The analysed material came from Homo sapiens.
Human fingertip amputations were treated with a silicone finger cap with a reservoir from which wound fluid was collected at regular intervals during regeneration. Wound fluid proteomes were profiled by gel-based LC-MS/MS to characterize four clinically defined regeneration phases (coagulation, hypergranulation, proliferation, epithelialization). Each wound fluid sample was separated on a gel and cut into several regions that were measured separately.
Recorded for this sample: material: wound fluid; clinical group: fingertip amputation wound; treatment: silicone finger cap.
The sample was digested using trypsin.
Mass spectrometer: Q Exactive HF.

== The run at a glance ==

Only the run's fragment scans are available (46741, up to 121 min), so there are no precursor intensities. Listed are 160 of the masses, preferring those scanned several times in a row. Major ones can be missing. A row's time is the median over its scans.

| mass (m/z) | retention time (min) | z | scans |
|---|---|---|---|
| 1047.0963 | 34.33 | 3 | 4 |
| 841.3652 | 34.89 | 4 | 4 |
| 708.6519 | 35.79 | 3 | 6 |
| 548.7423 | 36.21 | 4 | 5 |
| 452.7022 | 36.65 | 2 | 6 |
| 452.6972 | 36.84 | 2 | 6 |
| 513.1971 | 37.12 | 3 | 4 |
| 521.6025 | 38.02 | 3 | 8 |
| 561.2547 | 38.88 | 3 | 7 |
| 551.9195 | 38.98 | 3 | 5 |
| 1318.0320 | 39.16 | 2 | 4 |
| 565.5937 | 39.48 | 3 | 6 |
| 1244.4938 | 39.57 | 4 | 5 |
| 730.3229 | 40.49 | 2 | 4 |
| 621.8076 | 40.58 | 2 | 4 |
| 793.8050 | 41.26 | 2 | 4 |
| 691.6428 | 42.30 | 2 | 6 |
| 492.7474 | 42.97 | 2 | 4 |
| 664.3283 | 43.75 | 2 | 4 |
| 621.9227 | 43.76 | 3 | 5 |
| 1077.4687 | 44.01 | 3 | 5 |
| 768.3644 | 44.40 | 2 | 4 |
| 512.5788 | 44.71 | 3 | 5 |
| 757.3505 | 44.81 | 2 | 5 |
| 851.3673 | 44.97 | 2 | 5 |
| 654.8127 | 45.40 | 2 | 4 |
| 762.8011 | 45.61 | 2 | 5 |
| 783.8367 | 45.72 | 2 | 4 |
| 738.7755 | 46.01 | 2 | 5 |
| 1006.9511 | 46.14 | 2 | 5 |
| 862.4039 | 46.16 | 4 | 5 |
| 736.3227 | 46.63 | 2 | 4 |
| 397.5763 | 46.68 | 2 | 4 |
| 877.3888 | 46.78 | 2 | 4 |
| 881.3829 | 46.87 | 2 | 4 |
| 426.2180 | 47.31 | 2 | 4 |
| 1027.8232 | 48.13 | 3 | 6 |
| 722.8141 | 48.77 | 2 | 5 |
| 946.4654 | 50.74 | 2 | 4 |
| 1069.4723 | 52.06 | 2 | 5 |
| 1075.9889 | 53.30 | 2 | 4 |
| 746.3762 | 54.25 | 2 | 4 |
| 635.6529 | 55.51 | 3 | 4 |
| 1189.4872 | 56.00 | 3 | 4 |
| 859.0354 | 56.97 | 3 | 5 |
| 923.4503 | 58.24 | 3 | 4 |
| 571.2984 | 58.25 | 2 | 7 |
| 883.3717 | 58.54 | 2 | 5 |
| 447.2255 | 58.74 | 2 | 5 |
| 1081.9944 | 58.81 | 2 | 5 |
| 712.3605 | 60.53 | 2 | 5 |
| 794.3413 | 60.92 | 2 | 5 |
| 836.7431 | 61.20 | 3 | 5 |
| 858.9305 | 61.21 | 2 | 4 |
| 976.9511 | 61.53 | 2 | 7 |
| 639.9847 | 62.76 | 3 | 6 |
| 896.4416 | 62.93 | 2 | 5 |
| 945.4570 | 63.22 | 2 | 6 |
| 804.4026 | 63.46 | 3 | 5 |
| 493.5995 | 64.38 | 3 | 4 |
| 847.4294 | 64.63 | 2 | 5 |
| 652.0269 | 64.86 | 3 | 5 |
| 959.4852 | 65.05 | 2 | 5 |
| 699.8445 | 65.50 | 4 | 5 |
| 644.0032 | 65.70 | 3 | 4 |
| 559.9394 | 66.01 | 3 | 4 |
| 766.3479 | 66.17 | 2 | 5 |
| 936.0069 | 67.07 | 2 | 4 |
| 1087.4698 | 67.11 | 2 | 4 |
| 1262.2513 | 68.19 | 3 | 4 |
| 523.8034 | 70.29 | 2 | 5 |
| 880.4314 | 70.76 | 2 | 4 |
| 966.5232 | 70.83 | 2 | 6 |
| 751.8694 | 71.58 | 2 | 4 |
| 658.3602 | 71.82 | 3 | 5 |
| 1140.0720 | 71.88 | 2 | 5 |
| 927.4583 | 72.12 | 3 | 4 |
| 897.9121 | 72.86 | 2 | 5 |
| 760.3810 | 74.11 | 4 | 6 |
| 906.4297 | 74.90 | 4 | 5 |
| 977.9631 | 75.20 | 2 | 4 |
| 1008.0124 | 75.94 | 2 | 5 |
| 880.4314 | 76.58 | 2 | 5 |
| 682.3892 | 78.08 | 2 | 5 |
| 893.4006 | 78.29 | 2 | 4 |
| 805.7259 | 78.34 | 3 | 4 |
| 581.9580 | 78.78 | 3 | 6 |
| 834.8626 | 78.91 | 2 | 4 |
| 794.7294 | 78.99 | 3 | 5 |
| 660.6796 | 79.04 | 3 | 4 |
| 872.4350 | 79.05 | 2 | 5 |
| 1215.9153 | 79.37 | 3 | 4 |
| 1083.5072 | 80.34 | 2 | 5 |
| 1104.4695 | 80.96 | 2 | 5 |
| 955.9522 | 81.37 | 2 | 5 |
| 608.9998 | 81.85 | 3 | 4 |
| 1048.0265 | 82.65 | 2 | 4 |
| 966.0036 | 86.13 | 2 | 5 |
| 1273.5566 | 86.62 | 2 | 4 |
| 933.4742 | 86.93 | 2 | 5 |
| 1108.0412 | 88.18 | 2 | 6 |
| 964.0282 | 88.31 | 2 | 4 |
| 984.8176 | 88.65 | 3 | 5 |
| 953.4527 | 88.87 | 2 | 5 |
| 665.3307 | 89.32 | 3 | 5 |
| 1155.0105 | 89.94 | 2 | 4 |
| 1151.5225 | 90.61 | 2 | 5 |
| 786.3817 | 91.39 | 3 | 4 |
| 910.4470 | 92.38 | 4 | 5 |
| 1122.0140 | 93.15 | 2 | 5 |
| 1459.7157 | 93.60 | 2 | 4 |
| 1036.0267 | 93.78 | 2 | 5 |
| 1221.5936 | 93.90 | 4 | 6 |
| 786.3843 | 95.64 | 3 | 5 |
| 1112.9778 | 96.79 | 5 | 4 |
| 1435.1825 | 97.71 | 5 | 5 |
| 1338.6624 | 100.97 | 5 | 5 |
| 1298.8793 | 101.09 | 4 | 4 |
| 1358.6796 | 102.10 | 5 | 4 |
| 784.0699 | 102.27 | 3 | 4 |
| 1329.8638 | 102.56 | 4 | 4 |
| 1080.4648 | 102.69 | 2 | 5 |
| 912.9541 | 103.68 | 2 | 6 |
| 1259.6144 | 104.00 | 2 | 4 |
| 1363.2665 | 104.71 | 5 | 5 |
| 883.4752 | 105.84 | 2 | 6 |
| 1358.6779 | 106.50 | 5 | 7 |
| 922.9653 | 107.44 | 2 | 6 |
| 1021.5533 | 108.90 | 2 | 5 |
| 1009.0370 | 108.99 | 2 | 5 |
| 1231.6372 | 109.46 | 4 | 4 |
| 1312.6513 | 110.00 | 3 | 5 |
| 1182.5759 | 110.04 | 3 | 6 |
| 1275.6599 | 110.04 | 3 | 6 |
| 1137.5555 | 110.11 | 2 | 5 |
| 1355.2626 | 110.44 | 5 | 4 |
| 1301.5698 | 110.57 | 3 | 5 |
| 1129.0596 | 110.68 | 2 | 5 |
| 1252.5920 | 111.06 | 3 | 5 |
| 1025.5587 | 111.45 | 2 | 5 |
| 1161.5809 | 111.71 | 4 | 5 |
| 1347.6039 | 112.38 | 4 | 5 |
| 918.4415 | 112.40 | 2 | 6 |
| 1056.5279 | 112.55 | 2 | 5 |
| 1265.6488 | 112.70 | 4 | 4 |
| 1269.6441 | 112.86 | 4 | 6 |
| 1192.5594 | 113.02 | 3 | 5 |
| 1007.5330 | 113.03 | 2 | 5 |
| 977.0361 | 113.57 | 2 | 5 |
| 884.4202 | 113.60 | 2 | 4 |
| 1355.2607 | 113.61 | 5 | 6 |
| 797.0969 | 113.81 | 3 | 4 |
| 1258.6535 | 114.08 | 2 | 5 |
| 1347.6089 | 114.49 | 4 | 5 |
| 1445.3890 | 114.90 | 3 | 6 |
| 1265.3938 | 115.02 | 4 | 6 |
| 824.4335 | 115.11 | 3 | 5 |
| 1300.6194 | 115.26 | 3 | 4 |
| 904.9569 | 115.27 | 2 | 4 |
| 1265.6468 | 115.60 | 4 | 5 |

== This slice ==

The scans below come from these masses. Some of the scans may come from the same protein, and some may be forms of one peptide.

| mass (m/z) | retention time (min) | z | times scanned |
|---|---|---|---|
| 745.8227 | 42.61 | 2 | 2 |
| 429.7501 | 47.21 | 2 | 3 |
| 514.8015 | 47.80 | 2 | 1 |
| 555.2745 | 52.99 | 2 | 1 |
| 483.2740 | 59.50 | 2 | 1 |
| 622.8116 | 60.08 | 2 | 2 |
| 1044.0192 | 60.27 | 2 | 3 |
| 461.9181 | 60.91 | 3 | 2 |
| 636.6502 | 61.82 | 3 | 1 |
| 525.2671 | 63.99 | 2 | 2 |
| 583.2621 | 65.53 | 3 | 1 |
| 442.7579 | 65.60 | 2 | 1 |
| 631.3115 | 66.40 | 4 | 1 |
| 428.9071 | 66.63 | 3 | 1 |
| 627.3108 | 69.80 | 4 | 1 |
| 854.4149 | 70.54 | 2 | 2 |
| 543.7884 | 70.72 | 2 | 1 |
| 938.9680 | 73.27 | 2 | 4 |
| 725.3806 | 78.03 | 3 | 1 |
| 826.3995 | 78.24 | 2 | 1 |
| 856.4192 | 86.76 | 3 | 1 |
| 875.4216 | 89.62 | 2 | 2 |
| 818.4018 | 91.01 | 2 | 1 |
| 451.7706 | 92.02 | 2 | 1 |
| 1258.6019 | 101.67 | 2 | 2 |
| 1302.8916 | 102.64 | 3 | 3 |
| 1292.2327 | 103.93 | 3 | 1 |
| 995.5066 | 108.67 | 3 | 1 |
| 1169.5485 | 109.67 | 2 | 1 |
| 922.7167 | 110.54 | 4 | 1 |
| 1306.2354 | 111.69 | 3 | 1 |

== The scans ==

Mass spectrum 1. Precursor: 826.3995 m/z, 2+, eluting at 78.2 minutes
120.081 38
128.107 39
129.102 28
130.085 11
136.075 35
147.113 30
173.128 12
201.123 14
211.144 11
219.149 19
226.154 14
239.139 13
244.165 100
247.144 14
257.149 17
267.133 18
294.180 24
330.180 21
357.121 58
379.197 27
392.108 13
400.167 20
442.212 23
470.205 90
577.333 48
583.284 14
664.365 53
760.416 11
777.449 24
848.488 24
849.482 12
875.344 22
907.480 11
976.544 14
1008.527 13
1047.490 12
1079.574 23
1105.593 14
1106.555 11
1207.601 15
Ions assigned: y(6) 664.365, y(5) 577.333, a(1) 128.107, imm(F) 120.081, y(1) 147.113, y(1)-H2O 129.102, y(2) 294.180, y(8) 848.488, y(7) 777.449, b(7) 875.344, b(3) 400.167, VF-CO internal 219.149, b(2)-H2O 267.133, a(2) 257.149, LS internal 201.123, y(9) 976.544, VF internal 247.144, y(10) 1105.593, LS-CO internal 173.128, y(1)-NH3 130.085, y(7)-NH3 760.416
Rank 1: [+42.0106]-LEDM[+15.9949]EQALSPSVFK
Estimated probability: 85%

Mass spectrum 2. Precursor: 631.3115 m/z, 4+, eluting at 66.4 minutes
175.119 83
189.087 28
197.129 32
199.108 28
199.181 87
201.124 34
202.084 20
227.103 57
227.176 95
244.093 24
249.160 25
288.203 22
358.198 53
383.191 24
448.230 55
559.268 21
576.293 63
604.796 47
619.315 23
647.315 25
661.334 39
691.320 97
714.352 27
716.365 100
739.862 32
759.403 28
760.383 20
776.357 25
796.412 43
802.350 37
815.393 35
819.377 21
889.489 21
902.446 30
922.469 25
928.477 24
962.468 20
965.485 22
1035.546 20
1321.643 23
Ions assigned: y(5) 691.320, y(1) 175.119, y(4) 576.293, y(3) 448.230, b(9)++ 604.796, b(10)++ 661.334, y(6)-NH3 802.350, b(12)++ 759.403, PVAD internal 383.191, y(2) 288.203, y(6) 819.377, y(4)-NH3 559.268, b(7) 962.468
Rank 1: FTDHLK[+57.0215]YVM[+15.9949]LPVADQDQC[+57.0215]IR
Estimated probability: 25%
Other contenders: FTDH[+57.0215]LKYVM[+15.9949]LPVADQDQC[+57.0215]IR (confidence 25%); [+57.0215]-FTDHLKYVM[+15.9949]LPVADQDQC[+57.0215]IR (confidence 15%)
The doubt is over which residue is modified.

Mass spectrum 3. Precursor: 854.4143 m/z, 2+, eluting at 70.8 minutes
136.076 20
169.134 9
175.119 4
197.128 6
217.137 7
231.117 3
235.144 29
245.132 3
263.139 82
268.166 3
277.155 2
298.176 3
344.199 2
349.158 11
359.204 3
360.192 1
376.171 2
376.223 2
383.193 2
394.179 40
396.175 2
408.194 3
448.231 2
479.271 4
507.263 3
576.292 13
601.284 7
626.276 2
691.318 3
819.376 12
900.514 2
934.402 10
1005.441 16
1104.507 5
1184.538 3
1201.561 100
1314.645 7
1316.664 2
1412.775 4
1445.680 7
Ions assigned: y(10) 1201.561, b(2) 263.139, b(3) 394.179, a(2) 235.144, imm(Y) 136.076, y(8) 1005.441, y(4) 576.292, y(6) 819.376, y(7) 934.402, PV-CO internal 169.134, ML-CO internal 217.137, y(11) 1314.645, y(12) 1445.680, y(10)++ 601.284, PV internal 197.128, y(9) 1104.507, y(1) 175.119, a(4) 479.271, y(5) 691.318, ML internal 245.132, b(4) 507.263, y(10)-NH3 1184.538, VM internal 231.117, PVA internal 268.166, PVAD internal 383.193, y(3) 448.231, VML internal 344.199, b(3)-H2O 376.171, PVADQD internal 626.276
Rank 1: YVMLPVADQDQC[+57.0215]IR
Estimated probability: 99%

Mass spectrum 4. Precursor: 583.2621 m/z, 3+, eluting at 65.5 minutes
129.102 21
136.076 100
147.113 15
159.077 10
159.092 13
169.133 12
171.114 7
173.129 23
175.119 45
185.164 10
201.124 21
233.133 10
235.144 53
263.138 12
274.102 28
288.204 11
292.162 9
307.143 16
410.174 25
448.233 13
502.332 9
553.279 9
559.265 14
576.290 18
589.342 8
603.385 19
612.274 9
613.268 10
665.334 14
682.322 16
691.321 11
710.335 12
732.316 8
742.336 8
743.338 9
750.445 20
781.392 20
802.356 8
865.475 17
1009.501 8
Relative to scan 3, the neutral mass is about 39.95 Da heavier. Shared peaks include scan 3's b(2), y(1), y(3), y(4) and y(5).
Ions assigned: imm(Y) 136.076, a(2) 235.144, y(1) 175.119, b(3) 410.174, y(4) 576.290, y(4)-NH3 559.265, y(3) 448.233, b(2) 263.138, y(5) 691.321, y(2) 288.204, y(10)++ 613.268, y(6)-NH3 802.356, VA internal 171.114
Rank 1: YVM[+15.9949]LPVADQDQC[+57.0215]IR with an aluminium ion in place of three protons (+23.958 Da); the site is not settled
Estimated probability: 90%

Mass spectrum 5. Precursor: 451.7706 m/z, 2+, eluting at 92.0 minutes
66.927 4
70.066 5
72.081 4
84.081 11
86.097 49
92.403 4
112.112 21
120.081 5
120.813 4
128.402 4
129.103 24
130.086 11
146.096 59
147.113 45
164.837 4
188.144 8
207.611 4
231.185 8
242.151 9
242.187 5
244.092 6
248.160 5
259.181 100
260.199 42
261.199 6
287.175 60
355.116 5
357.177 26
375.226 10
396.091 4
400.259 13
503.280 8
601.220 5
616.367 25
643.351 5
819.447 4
Ions assigned: a(2) 259.181, b(2) 287.175, imm(L/I) 86.097, y(1) 147.113, y(2) 260.199, LQD internal 357.177, y(5) 616.367, y(1)-H2O 129.103, a(1) 112.112, b(3) 400.259, y(1)-NH3 130.086, imm(K-NH3) 84.081, y(3) 375.226, LQ internal 242.151, y(4) 503.280, QD internal 244.092, y(2)-H2O 242.187, b(5) 643.351, imm(F) 120.081
Rank 1: [+26.0157]-IFLQDIK
Estimated probability: 90%

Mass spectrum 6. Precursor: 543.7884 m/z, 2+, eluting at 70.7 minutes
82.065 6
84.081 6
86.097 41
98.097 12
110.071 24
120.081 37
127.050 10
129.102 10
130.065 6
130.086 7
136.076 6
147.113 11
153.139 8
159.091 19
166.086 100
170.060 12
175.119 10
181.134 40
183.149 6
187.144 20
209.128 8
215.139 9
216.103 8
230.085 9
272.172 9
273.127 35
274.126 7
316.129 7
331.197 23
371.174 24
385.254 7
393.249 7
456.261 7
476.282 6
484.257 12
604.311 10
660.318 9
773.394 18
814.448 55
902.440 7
Ions assigned: y(7) 814.448, imm(L/I) 86.097, b(2) 273.127, PIC[+57.0215] internal 371.174, y(3) 331.197, PIC[+57.0215]L internal 484.257, a(1) 98.097, y(1) 147.113, y(1)-H2O 129.102, y(5) 604.311, b(2)-CH4SO 209.128, y(1)-NH3 130.086, imm(K-NH3) 84.081
Rank 1: [+26.0157]-VM[+15.9949]PIC[+57.0215]LPSK
Estimated probability: 90%

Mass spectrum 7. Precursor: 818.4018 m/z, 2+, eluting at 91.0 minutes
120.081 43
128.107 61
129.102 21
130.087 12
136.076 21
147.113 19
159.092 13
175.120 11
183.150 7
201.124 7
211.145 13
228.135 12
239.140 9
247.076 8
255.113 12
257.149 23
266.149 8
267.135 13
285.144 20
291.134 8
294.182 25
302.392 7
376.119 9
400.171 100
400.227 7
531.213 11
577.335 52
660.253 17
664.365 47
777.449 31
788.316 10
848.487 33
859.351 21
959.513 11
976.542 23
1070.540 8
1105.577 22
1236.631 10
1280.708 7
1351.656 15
Against scan 1, this peptide measures about 16.00 Da lighter. Shared peaks include scan 1's y(1), y(2), y(5), y(6), y(7), y(8), y(9) and y(10). Moved by the same mass: scan 1's b(7) to 859.351.
Ions assigned: b(3) 400.171, a(1) 128.107, y(5) 577.335, y(6) 664.365, imm(F) 120.081, y(8) 848.487, y(7) 777.449, y(2) 294.182, a(2) 257.149, y(9) 976.542, y(10) 1105.577, y(1)-H2O 129.102, b(7) 859.351, b(2) 285.144, y(1) 147.113, b(5) 660.253, y(12) 1351.656, b(2)-H2O 267.135, y(1)-NH3 130.087, b(4) 531.213, y(9)-NH3 959.513, y(11) 1236.631, b(6) 788.316, EDM internal 376.119, DM internal 247.076, LS internal 201.124
Rank 1: [+42.0106]-LEDMEQALSPSVFK
Estimated probability: 85%

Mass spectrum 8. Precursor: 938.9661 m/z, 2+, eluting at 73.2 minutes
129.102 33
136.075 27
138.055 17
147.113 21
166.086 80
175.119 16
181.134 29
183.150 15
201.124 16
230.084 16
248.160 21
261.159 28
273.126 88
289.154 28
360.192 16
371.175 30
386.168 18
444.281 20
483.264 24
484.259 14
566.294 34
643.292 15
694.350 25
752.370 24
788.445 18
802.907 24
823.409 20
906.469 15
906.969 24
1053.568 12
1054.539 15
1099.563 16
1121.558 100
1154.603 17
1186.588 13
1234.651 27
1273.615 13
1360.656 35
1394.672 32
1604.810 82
Ions assigned: y(10) 1121.558, b(2) 273.126, y(14) 1604.810, y(12) 1394.672, PIC[+57.0215] internal 371.175, imm(Y) 136.075, y(11) 1234.651, y(6) 694.350, b(4) 483.264, y(14)++ 802.907, b(14)++ 823.409, y(1) 175.119, b(5) 643.292, PIC[+57.0215]L internal 484.259
Rank 1: [+42.0106]-VMPIC[+57.0215]LPSKDYAEVGR
Estimated probability: 35%

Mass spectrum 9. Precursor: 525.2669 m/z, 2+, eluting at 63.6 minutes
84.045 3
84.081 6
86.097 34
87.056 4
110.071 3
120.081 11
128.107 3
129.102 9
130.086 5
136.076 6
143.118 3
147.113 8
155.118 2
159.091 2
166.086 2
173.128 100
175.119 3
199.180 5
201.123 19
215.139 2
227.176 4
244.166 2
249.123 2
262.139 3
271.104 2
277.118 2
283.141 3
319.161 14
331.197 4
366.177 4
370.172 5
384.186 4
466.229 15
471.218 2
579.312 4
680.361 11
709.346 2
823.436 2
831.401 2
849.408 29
Ions assigned: no assignments
Rank 1: not identified

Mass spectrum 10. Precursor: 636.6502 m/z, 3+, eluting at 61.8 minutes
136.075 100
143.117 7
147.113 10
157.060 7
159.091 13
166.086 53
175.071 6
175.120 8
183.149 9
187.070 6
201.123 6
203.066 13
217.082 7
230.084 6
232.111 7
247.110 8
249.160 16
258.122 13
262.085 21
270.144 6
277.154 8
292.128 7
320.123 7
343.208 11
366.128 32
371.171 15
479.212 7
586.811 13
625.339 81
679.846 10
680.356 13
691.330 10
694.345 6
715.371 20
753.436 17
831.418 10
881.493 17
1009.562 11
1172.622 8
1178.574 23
Ions assigned: imm(Y) 136.075, y(10) 1178.574, PIC[+57.0215] internal 371.171, y(14)++ 831.418, b(2) 247.110, y(1) 175.120, y(6) 694.345
Rank 1: VM[+15.9949]PIC[+57.0215]LPSK[+57.0215]DYAEVGR
Estimated probability: 30%
Other contenders: VM[+15.9949]PIC[+57.0215]LPSKD[+57.0215]YAEVGR (confidence 5%)
The doubt is over which residue is modified.

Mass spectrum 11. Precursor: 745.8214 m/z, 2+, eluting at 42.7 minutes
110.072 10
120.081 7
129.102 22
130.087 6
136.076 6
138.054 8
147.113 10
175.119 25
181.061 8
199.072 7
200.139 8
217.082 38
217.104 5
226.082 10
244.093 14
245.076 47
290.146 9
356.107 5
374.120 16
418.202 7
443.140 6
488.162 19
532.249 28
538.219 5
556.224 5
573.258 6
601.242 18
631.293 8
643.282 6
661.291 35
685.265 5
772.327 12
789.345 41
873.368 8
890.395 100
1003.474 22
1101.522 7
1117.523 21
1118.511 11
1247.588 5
Ions assigned: y(7) 890.395, b(2) 245.076, y(6) 789.345, a(2) 217.082, y(5) 661.291, y(4) 532.249, y(1) 175.119, y(8) 1003.474, y(9) 1117.523, b(4) 488.162, b(5) 601.242, b(3) 374.120, EN internal 244.093, y(6)-NH3 772.327, EN-H2O internal 226.082, y(2) 290.146, y(7)-NH3 873.368, y(3) 418.202, y(5)-H2O 643.282, b(6)-NH3 685.265, b(3)-H2O 356.107
Rank 1: DEENLTQENQDR
Estimated probability: 99%

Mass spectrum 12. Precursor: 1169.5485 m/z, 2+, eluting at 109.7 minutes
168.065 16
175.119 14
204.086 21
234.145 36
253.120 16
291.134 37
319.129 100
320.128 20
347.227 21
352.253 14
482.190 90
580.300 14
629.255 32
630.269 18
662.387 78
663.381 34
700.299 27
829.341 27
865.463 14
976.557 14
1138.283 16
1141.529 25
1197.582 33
Ions assigned: b(2) 319.129, b(3) 482.190, y(6) 662.387, a(2) 291.134, y(2) 234.145, y(11) 1197.582, b(4) 629.255, b(5) 700.299, b(6) 829.341, b(9) 1141.529, y(3) 347.227
Rank 1: [+26.0157]-EYYFAEAQIADFSDPAFISK
Estimated probability: 40%

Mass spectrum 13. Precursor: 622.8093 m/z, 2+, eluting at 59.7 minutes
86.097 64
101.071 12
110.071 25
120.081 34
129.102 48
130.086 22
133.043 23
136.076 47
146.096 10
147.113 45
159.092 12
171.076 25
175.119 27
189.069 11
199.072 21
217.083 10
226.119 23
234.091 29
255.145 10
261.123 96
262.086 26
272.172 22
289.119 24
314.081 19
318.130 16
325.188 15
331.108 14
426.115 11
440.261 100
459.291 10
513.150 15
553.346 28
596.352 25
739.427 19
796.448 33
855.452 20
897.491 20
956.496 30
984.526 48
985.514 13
Ions assigned: a(2) 261.123, imm(L/I) 86.097, y(1)-H2O 129.102, y(1) 147.113, imm(F) 120.081, y(8) 956.496, imm(H) 110.071, y(5) 596.352, b(2) 289.119, imm(C(cam)) 133.043, y(1)-NH3 130.086, y(7) 855.452, imm(Q) 101.071, y(4) 459.291
Rank 1: [+26.0157]-DFTC[+57.0215]VHQALK
Estimated probability: 70%

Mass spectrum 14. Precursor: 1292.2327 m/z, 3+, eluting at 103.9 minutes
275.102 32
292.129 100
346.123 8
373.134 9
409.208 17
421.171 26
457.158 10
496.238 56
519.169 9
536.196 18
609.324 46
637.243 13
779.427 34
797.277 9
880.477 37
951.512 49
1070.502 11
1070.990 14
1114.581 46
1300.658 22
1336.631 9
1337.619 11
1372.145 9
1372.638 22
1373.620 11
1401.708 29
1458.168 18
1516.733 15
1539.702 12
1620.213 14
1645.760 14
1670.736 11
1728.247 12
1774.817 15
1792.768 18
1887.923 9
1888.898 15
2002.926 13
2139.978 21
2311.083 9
Ions assigned: b(2) 292.129, y(4) 496.238, y(9) 951.512, y(5) 609.324, y(10) 1114.581, y(8) 880.477, y(7) 779.427, b(2)-NH3 275.102, y(12) 1401.708, b(3) 421.171, y(11) 1300.658, y(25)++ iso1 1372.638, y(18) 2139.978, b(4) 536.196, y(27)++ 1458.168, y(3) 409.208, y(13) 1516.733, y(15) 1774.817, y(14) 1645.760, y(17) 2002.926, b(5) 637.243, y(28)++ 1539.702, y(18)++ 1070.502, b(6) 797.277, QED internal 373.134, y(24)++ 1336.631, y(25)++ 1372.145, b(4)-NH3 519.169, EDT internal 346.123
Rank 1: YQEDTC[+57.0215]YGDAGSAFAVHDLEEDTWYATGILSFDK
Estimated probability: 99%

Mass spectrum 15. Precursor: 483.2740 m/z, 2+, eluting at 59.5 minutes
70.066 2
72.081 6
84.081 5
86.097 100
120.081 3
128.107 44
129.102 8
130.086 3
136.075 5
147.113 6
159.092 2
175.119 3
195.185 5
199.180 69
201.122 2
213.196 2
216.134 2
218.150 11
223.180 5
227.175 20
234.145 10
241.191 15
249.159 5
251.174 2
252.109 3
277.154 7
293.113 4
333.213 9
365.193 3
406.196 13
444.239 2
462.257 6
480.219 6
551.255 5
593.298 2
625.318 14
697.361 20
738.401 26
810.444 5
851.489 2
Ions assigned: imm(L/I) 86.097, a(1) 128.107, y(7) 697.361, a(2) 241.191, y(2) 218.150, y(1)-H2O 129.102, y(1) 147.113, imm(K-NH3) 84.081, y(8) 810.444, LGGH internal 365.193, GGH internal 252.109, y(1)-NH3 130.086, b(2)-H2O 251.174, y(2)-NH3 201.122
Rank 1: [+42.0106]-ILGGHLDAK
Estimated probability: 60%

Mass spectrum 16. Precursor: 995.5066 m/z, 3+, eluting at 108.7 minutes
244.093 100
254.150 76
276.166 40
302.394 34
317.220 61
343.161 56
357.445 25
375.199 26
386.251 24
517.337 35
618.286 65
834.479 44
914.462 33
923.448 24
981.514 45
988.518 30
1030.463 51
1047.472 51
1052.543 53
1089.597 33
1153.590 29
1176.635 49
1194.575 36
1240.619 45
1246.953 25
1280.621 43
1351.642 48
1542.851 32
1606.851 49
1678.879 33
Ions assigned: b(2) 244.093, PVG internal 254.150, y(3) 317.220, b(3) 343.161, y(10) 1052.543, b(9) 1047.472, b(9)-NH3 1030.463, y(12)-CH4SO 1176.635, y(16) 1606.851, y(12) 1240.619, y(9) 981.514, y(8) 834.479, y(5) 517.337, y(11)-CH4SO 1089.597, y(16)-CH4SO 1542.851, y(11) 1153.590, NIF internal 375.199
Rank 1: DQVNTFDNIFIAPVGISTAM[+15.9949]GM[+15.9949]ISLGLK
Estimated probability: 90%

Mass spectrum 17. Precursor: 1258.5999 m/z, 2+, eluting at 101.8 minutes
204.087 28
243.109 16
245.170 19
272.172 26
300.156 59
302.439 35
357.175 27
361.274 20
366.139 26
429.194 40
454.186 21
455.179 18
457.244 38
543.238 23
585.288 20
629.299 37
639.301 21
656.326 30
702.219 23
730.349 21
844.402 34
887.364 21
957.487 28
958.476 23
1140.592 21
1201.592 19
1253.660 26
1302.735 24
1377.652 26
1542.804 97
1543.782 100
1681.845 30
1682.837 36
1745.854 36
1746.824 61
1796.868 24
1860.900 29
Ions assigned: b(3) 300.156, b(4) 429.194, y(3) 457.244, y(14) 1745.854, y(14)-CH4SO iso1 1682.837, y(6) 844.402, y(14)-CH4SO 1681.845, b(6) 656.326, y(15) 1860.900, y(7) 957.487, LEN internal 357.175, y(15)-CH4SO 1796.868, b(5) 543.238, y(5) 730.349, b(6)-NH3 639.301, y(9) 1201.592
Rank 1: DALENIDPATQM[+15.9949]MILNC[+57.0215]IYFK
Estimated probability: 85%
Other contenders: DALENIDPATQMM[+15.9949]ILNC[+57.0215]IYFK (confidence 15%)
The doubt is over which residue is modified.

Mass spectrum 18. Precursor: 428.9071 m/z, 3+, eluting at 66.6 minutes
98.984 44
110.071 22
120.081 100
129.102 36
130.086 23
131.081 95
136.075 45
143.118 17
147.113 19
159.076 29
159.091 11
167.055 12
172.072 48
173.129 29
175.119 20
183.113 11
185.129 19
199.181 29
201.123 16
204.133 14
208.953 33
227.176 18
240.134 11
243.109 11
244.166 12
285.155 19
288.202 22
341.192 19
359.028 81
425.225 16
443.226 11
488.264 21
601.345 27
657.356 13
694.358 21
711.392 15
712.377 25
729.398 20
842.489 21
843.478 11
Ions assigned: imm(F) 120.081, a(2) 131.081, GN internal 172.072, y(1)-H2O 129.102, b(2) 159.076, IL-CO internal 199.181, y(5) 601.345, y(6)-NH3 712.377, y(1)-NH3 130.086, imm(H) 110.071, y(7) 842.489, y(4) 488.264, y(6) 729.398, y(1) 147.113, GNI internal 285.155, y(3) 341.192, IL internal 227.176, y(2) 204.133, b(5) 443.226, AGN internal 243.109
Rank 1: SAGNILQLFHGK
Estimated probability: 99%

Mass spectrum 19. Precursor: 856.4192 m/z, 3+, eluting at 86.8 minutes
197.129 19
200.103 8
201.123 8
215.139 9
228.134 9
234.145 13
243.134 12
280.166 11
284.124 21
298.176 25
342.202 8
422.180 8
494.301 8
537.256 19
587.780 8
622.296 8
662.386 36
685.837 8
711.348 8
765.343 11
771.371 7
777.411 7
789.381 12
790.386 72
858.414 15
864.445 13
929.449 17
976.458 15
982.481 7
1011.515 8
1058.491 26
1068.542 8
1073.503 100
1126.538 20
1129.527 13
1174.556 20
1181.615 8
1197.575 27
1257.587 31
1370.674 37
Ions assigned: b(11) 1370.674, y(6) 662.386, b(10) 1257.587, y(11) 1197.575, b(8) 1058.491, DPA internal 284.124, y(10) 1126.538, b(7) 929.449, b(6) 858.414, y(2) 234.145, b(9) 1129.527, y(8) 864.445, b(5) 711.348, y(9) 1011.515, b(11)++ 685.837, y(4) 494.301, y(7) 777.411
Rank 1: VREYYFAEAQIADFSDPAFISK
Estimated probability: 99%

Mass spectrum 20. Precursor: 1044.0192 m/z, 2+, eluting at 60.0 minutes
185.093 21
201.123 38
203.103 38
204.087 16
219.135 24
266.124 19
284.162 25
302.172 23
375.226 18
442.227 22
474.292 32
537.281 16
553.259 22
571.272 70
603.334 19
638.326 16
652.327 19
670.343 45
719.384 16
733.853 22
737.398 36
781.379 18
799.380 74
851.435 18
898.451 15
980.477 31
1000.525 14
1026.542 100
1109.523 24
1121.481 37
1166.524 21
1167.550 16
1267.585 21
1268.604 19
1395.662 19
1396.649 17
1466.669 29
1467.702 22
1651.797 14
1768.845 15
Ions assigned: y(2)-H2O 201.123, b(7) 737.398, b(9) 980.477, b(14) 1466.669, y(2) 219.135, b(10) 1109.523, y(3)-H2O 302.172, b(14)++ 733.853, b(11) 1166.524, b(12) 1267.585, b(13) 1395.662, b(2) 266.124, y(6)-H2O 603.334, b(8) 851.435, b(5) 537.281, b(7)-H2O 719.384, b(6) 638.326
Rank 1: HQGTITVNEEGTQATTVTTV
Estimated probability: 99%

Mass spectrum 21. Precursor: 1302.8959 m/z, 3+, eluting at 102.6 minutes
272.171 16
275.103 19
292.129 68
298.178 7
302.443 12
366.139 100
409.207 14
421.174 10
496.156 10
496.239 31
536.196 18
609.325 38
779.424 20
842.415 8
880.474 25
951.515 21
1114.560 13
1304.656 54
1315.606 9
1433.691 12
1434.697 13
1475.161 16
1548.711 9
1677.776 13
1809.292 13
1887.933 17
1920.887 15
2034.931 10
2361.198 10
Ions assigned: b(2) 292.129, y(5) 609.325, y(4) 496.239, y(8) 880.474, y(9) 951.515, y(7) 779.424, b(2)-NH3 275.103, b(4) 536.196, y(3) 409.207, y(10) 1114.560, y(12) iso1 1434.697, y(14) 1677.776, y(12) 1433.691, b(3) 421.174, y(17) 2034.931, y(13) 1548.711, y(11)-NH3 1315.606
Rank 1: YQEDTC[+57.0215]YGDAGSAFAVHDLEEDTW[+31.9898]YATGILSFDK
Estimated probability: 40%

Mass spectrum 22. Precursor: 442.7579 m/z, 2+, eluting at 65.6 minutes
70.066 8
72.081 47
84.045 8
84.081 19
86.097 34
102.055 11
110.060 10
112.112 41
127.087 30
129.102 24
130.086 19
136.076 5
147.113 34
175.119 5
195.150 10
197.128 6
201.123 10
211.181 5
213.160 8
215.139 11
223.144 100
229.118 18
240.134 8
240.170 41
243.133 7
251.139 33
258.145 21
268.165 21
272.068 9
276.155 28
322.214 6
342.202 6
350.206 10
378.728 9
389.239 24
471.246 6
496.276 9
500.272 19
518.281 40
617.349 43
Ions assigned: imm(V) 72.081, y(5) 617.349, a(2) 240.170, y(4) 518.281, y(1) 147.113, imm(L/I) 86.097, b(2)-NH3 251.139, a(1) 127.087, y(2) 276.155, y(1)-H2O 129.102, y(3) 389.239, y(2)-H2O 258.145, b(2) 268.165, y(1)-NH3 130.086, y(4)-H2O 500.272, imm(K-NH3) 84.081, VE internal 229.118, imm(E) 102.055, EI-CO internal 215.139, b(3)-NH3 350.206, VE-CO internal 201.123, b(4) 496.276, imm(E-H2O) 84.045, LV internal 213.160, EI internal 243.133, VEIE internal 471.246, LVE internal 342.202
Rank 1: [+26.0157]-QLVEIEK
Estimated probability: 85%

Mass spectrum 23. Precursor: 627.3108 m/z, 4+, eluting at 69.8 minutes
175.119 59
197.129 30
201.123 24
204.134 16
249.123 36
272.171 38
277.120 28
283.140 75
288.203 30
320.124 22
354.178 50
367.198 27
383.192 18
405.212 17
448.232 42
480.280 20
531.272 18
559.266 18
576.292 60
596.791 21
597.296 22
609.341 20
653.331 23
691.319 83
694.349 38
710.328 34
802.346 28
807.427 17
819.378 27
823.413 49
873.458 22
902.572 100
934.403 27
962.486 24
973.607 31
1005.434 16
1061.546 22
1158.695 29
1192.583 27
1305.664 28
Ions assigned: y(5) 691.319, y(4) 576.292, y(1) 175.119, y(3) 448.232, b(2) 249.123, y(2) 288.203, PV internal 197.129, y(6)-NH3 802.346, b(10) 1305.664, y(6) 819.378, y(7) 934.403, b(9) 1192.583, b(10)++ 653.331, b(8) 1061.546, b(9)++ iso1 597.296, b(9)++ 596.791, y(4)-NH3 559.266, PVAD internal 383.192, b(8)++ 531.272, y(8) 1005.434
Rank 1: FTDHLK[+57.0215]YVMLPVADQDQC[+57.0215]IR
Estimated probability: 30%
Other contenders: FTDH[+57.0215]LKYVMLPVADQDQC[+57.0215]IR (confidence 30%); [+57.0215]-FTDHLKYVMLPVADQDQC[+57.0215]IR (confidence 5%); FTD[+57.0215]HLKYVMLPVADQDQC[+57.0215]IR (confidence 5%)
The doubt is over which residue is modified.

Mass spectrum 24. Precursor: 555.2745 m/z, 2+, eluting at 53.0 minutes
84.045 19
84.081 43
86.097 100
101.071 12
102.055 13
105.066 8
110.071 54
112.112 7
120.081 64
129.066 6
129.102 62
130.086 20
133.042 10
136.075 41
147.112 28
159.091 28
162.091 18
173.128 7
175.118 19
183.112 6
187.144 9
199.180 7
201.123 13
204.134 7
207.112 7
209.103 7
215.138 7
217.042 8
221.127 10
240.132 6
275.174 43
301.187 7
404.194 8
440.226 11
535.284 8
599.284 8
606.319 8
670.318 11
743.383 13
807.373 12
Ions assigned: imm(L/I) 86.097, imm(F) 120.081, y(1)-H2O 129.102, imm(H) 110.071, a(2) 275.174, imm(K-NH3) 84.081, imm(Y) 136.075, y(1) 147.112, y(1)-NH3 130.086, y(7)-CH4SO 743.383, y(7) 807.373, y(6) 670.318, b(3) 440.226, y(7)++ 404.194, y(5)-CH4SO 535.284, y(6)-CH4SO 606.319, y(5) 599.284, y(3)-CH4SO 301.187, HA internal 209.103, a(1) 112.112
Rank 1: [+26.0157]-LYHAFSAM[+15.9949]K
Estimated probability: 85%

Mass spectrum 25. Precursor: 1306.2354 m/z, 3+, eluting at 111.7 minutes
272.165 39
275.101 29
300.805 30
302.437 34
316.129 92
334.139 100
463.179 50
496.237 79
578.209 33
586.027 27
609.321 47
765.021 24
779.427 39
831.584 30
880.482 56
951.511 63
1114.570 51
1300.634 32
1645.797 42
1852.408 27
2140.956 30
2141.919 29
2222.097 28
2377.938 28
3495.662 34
Ions assigned: b(2) 334.139, b(2)-H2O 316.129, y(4) 496.237, y(9) 951.511, y(8) 880.482, y(10) 1114.570, b(3) 463.179, y(5) 609.321, y(14) 1645.797, y(7) 779.427, b(4) 578.209, y(11) 1300.634
Rank 1: [+42.0106]-YQEDTC[+57.0215]YGDAGSAFAVHDLEEDTWYATGILSFDK
Estimated probability: 40%

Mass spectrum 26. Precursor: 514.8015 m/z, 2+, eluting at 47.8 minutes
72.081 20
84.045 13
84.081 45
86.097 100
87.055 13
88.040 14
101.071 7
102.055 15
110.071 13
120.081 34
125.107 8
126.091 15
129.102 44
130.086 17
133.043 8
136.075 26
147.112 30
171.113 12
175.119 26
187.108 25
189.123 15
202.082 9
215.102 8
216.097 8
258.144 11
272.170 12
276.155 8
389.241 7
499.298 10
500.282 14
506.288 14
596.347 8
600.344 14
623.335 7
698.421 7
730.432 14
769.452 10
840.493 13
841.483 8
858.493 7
Relative to scan 22, the neutral mass is about 144.09 Da heavier. The peaks in common include that scan's y(1), y(2) and y(3).
Ions assigned: imm(L/I) 86.097, imm(K-NH3) 84.081, y(1)-H2O 129.102, y(1) 147.112, imm(V) 72.081, y(1)-NH3 130.086, imm(E) 102.055, parent-NH3++ 506.288, y(6) 730.432, imm(E-H2O) 84.045, b(1) 171.113, y(2)-H2O 258.144, y(2) 276.155, y(7) 858.493, imm(Q) 101.071, b(5)-NH3 623.335, y(3) 389.241
Rank 1: [+42.0106]-KQLVEIEK
Estimated probability: 85%
Other contenders: K[+42.0106]QLVEIEK (confidence 5%)
The doubt is over which residue is modified.

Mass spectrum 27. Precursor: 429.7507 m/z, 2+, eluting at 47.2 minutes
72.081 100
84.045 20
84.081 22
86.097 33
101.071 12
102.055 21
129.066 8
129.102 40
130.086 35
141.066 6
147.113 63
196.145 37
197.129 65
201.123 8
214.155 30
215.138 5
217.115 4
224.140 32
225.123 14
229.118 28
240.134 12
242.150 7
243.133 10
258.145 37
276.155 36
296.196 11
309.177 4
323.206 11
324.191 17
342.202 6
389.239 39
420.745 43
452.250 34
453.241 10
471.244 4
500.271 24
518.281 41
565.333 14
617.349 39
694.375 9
Against scan 22, the neutral mass is about 26.01 Da lighter. The peaks in common include that scan's y(1), y(2), y(3), y(4) and y(5). Shifted by that mass: scan 22's b(2) to 242.150.
Ions assigned: imm(V) 72.081, y(1) 147.113, parent-H2O++ 420.745, y(4) 518.281, y(1)-H2O 129.102, y(3) 389.239, y(5) 617.349, y(2)-H2O 258.145, y(2) 276.155, y(1)-NH3 130.086, b(4)-H2O 452.250, imm(L/I) 86.097, b(2)-H2O 224.140, a(2) 214.155, VE internal 229.118, y(4)-H2O 500.271, imm(K-NH3) 84.081, imm(E) 102.055, imm(E-H2O) 84.045, b(3)-NH3 324.191, b(2)-NH3 225.123, b(5)-H2O 565.333, a(1) 101.071, b(3)-H2O 323.206, EI internal 243.133, b(6)-H2O 694.375, VE-CO internal 201.123, b(2) 242.150, LVE internal 342.202, EI-CO internal 215.138, VEIE internal 471.244, y(5)++ 309.177
Rank 1: QLVEIEK
Estimated probability: 99%

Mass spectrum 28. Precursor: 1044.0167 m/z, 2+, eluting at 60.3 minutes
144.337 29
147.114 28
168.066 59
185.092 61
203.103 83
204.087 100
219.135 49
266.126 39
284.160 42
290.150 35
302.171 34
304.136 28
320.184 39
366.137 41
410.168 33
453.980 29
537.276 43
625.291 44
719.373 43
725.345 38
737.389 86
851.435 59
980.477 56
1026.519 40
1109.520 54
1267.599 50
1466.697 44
Same precursor as scan 20 and at about the same time. The peaks in common include that scan's b(5), b(7), b(8), b(9), b(10), b(12), b(14) and y(2).
Ions assigned: b(7) 737.389, TT internal 203.103, TT-H2O internal 185.092, b(8) 851.435, b(9) 980.477, b(10) 1109.520, b(12) 1267.599, y(2) 219.135, b(14) 1466.697, b(12)-H2O++ 625.291, b(7)-H2O 719.373, b(5) 537.276, b(2) 266.126, y(3) 320.184, b(14)-NH3++ 725.345, y(3)-H2O 302.171
Rank 1: HQGTITVNEEGTQATTVTTV
Estimated probability: 99%

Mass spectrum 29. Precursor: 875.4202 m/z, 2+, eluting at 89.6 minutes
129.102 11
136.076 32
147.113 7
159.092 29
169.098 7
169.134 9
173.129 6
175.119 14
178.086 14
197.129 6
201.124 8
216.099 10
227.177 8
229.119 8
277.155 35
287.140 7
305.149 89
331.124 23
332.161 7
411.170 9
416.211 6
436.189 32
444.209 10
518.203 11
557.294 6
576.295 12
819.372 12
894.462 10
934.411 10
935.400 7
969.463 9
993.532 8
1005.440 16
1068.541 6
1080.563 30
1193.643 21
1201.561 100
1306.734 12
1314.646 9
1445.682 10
Relative to scan 3, this peptide measures about 42.01 Da heavier. Shared peaks include scan 3's y(1), y(4), y(6), y(7), y(8), y(10), y(11) and y(12). Shifted by that mass: that scan's b(2) to 305.149, b(3) to 436.189.
Ions assigned: y(10) 1201.561, b(2) 305.149, a(2) 277.155, imm(Y) 136.076, b(3) 436.189, y(8) 1005.440, y(1) 175.119, a(1) 178.086, y(6) 819.372, y(4) 576.295, y(12) 1445.682, y(7) 934.411, y(11) 1314.646, PV-CO internal 169.134, b(2)-H2O 287.140, PV internal 197.129
Rank 1: [+42.0106]-YVMLPVADQDQC[+57.0215]IR
Estimated probability: 85%

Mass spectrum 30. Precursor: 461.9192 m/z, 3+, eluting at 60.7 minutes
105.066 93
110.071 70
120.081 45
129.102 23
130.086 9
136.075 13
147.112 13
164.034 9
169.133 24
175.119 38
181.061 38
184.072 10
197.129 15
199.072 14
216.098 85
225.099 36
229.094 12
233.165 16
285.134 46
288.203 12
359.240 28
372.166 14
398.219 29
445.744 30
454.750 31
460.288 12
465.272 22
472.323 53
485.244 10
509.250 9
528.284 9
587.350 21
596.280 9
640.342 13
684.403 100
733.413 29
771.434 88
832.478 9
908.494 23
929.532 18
Ions assigned: y(6) 684.403, y(7) 771.434, b(2) 216.098, imm(H) 110.071, y(4) 472.323, FH internal 285.134, imm(F) 120.081, y(1) 175.119, HS internal 225.099, y(8)++ 454.750, y(8)-H2O++ 445.744, IFH internal 398.219, y(3) 359.240, y(8) 908.494, y(5) 587.350, FHS internal 372.166, b(2)-NH3 199.072, y(11)-NH3++ 640.342, y(2) 288.203, b(5)-NH3 596.280, y(9)++ 528.284
Rank 1: SQIFHSPDLAIR
Estimated probability: 99%

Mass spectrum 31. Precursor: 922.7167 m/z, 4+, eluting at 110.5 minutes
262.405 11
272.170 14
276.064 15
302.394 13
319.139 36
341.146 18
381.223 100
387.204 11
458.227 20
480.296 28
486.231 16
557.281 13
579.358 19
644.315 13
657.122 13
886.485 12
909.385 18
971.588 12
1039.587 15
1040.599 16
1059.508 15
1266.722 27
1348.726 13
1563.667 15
Ions assigned: y(3) 381.223, b(3) 319.139, y(4) 480.296, y(12) 1266.722, y(5) 579.358, y(9) iso1 1040.599, b(5)-NH3 486.231, y(9) 1039.587, DC[+57.0215] internal 276.064
Rank 1: GNFLAANDQELDC[+57.0215]DILQLEYVGGISM[+15.9949]LIVVPHK
Estimated probability: 60%

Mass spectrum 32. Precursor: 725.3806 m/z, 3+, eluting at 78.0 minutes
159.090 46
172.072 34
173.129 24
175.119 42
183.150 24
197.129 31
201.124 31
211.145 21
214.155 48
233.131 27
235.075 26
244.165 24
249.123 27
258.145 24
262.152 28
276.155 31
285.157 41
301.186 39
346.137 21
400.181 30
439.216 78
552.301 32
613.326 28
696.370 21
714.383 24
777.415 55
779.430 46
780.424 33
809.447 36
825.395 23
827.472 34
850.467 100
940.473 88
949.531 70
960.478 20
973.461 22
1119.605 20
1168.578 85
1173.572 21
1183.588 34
Ions assigned: y(7) 850.467, y(3) 439.216, y(8) 949.531, a(2) 214.155, y(6) 779.430, VAN internal 285.157, y(10) 1183.588, b(7)-NH3 827.472, y(4) 552.301, y(2) 276.155, b(5)-NH3 613.326, y(2)-H2O 258.145, b(6)-NH3 714.383, y(10)-CH4SO 1119.605
Rank 1: QIKPYTLM[+15.9949]SM[+15.9949]VANLLYEK
Estimated probability: 90%

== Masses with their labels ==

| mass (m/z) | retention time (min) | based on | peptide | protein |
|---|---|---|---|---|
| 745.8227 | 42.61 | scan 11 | DEENLTQENQDR | SERPINA3 |
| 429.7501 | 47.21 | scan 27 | QLVEIEK | HP (or a close relative) |
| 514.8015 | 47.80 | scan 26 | [+42.0106]-KQLVEIEK (site uncertain) | HP (or a close relative) |
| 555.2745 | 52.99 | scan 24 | [+26.0157]-LYHAFSAM[+15.9949]K | SERPING1 |
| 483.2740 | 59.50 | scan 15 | [+42.0106]-ILGGHLDAK (uncertain) | HP (or a close relative), if the peptide is right |
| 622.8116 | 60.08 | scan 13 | [+26.0157]-DFTC[+57.0215]VHQALK (uncertain) | SERPING1, if the peptide is right |
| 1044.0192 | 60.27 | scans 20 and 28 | HQGTITVNEEGTQATTVTTV | SERPIND1 |
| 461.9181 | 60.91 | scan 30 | SQIFHSPDLAIR | SERPING1 |
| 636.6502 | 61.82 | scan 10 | VM[+15.9949]PIC[+57.0215]LPSK[+57.0215]DYAEVGR (only a guess) | HP, if the peptide is right |
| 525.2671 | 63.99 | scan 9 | unknown | - |
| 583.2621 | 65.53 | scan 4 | YVM[+15.9949]LPVADQDQC[+57.0215]IR with an aluminium ion in place of three protons (+23.958 Da) (unlocalised) | HP |
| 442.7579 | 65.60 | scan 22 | [+26.0157]-QLVEIEK | HP (or a close relative) |
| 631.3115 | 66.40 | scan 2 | FTDHLK[+57.0215]YVM[+15.9949]LPVADQDQC[+57.0215]IR (only a guess) | HP, if the peptide is right |
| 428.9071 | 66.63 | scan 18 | SAGNILQLFHGK | SERPIND1 |
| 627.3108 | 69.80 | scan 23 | FTDHLK[+57.0215]YVMLPVADQDQC[+57.0215]IR (only a guess) | HP, if the peptide is right |
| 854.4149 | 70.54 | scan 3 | YVMLPVADQDQC[+57.0215]IR | HP |
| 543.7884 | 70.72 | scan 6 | [+26.0157]-VM[+15.9949]PIC[+57.0215]LPSK | HP (or a close relative) |
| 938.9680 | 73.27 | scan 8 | [+42.0106]-VMPIC[+57.0215]LPSKDYAEVGR (only a guess) | HP, if the peptide is right |
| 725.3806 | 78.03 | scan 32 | QIKPYTLM[+15.9949]SM[+15.9949]VANLLYEK | PSMB3 |
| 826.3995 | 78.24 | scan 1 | [+42.0106]-LEDM[+15.9949]EQALSPSVFK | SERPING1 |
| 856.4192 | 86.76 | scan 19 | VREYYFAEAQIADFSDPAFISK | SERPIND1 |
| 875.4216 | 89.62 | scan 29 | [+42.0106]-YVMLPVADQDQC[+57.0215]IR | HP |
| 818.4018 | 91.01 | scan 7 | [+42.0106]-LEDMEQALSPSVFK | SERPING1 |
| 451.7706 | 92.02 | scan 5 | [+26.0157]-IFLQDIK | FTH1 |
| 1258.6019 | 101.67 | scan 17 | DALENIDPATQM[+15.9949]MILNC[+57.0215]IYFK (site uncertain) | SERPIND1 |
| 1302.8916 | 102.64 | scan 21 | YQEDTC[+57.0215]YGDAGSAFAVHDLEEDTW[+31.9898]YATGILSFDK (only a guess) | HP, if the peptide is right |
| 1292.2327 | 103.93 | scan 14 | YQEDTC[+57.0215]YGDAGSAFAVHDLEEDTWYATGILSFDK | HP |
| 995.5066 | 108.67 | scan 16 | DQVNTFDNIFIAPVGISTAM[+15.9949]GM[+15.9949]ISLGLK | SERPIND1 |
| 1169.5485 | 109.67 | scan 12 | [+26.0157]-EYYFAEAQIADFSDPAFISK (only a guess) | SERPIND1, if the peptide is right |
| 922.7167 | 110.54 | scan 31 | GNFLAANDQELDC[+57.0215]DILQLEYVGGISM[+15.9949]LIVVPHK (uncertain) | SERPIND1, if the peptide is right |
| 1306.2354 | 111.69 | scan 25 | [+42.0106]-YQEDTC[+57.0215]YGDAGSAFAVHDLEEDTWYATGILSFDK (only a guess) | HP, if the peptide is right |

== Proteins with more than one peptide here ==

- Scans 1, 7, 24 and 30: 3 peptides of Plasma protease C1 inhibitor (SERPING1, P05155). These scans cover residues 153-161, 222-233 and 367-380 of its 500 residues. Scan 13 may belong here too.
- Scans 3, 4, 6, 14, 22, 26, 27 and 29: 5 peptides of Haptoglobin (HP, P00738). These scans cover residues 228-235, 262-270, 298-311 and 346-379 of its 406 residues. 3 of the peptides could also come from a close relative. Scans 2, 8, 10, 15, 21, 23 and 25 may belong here too.
- Scans 16, 17, 18, 19, 20 and 28: 5 peptides of Heparin cofactor 2 (SERPIND1, P05546). These scans cover residues 109-120, 143-170, 240-261, 276-296 and 439-458 of its 499 residues. Scans 12 and 31 may belong here too.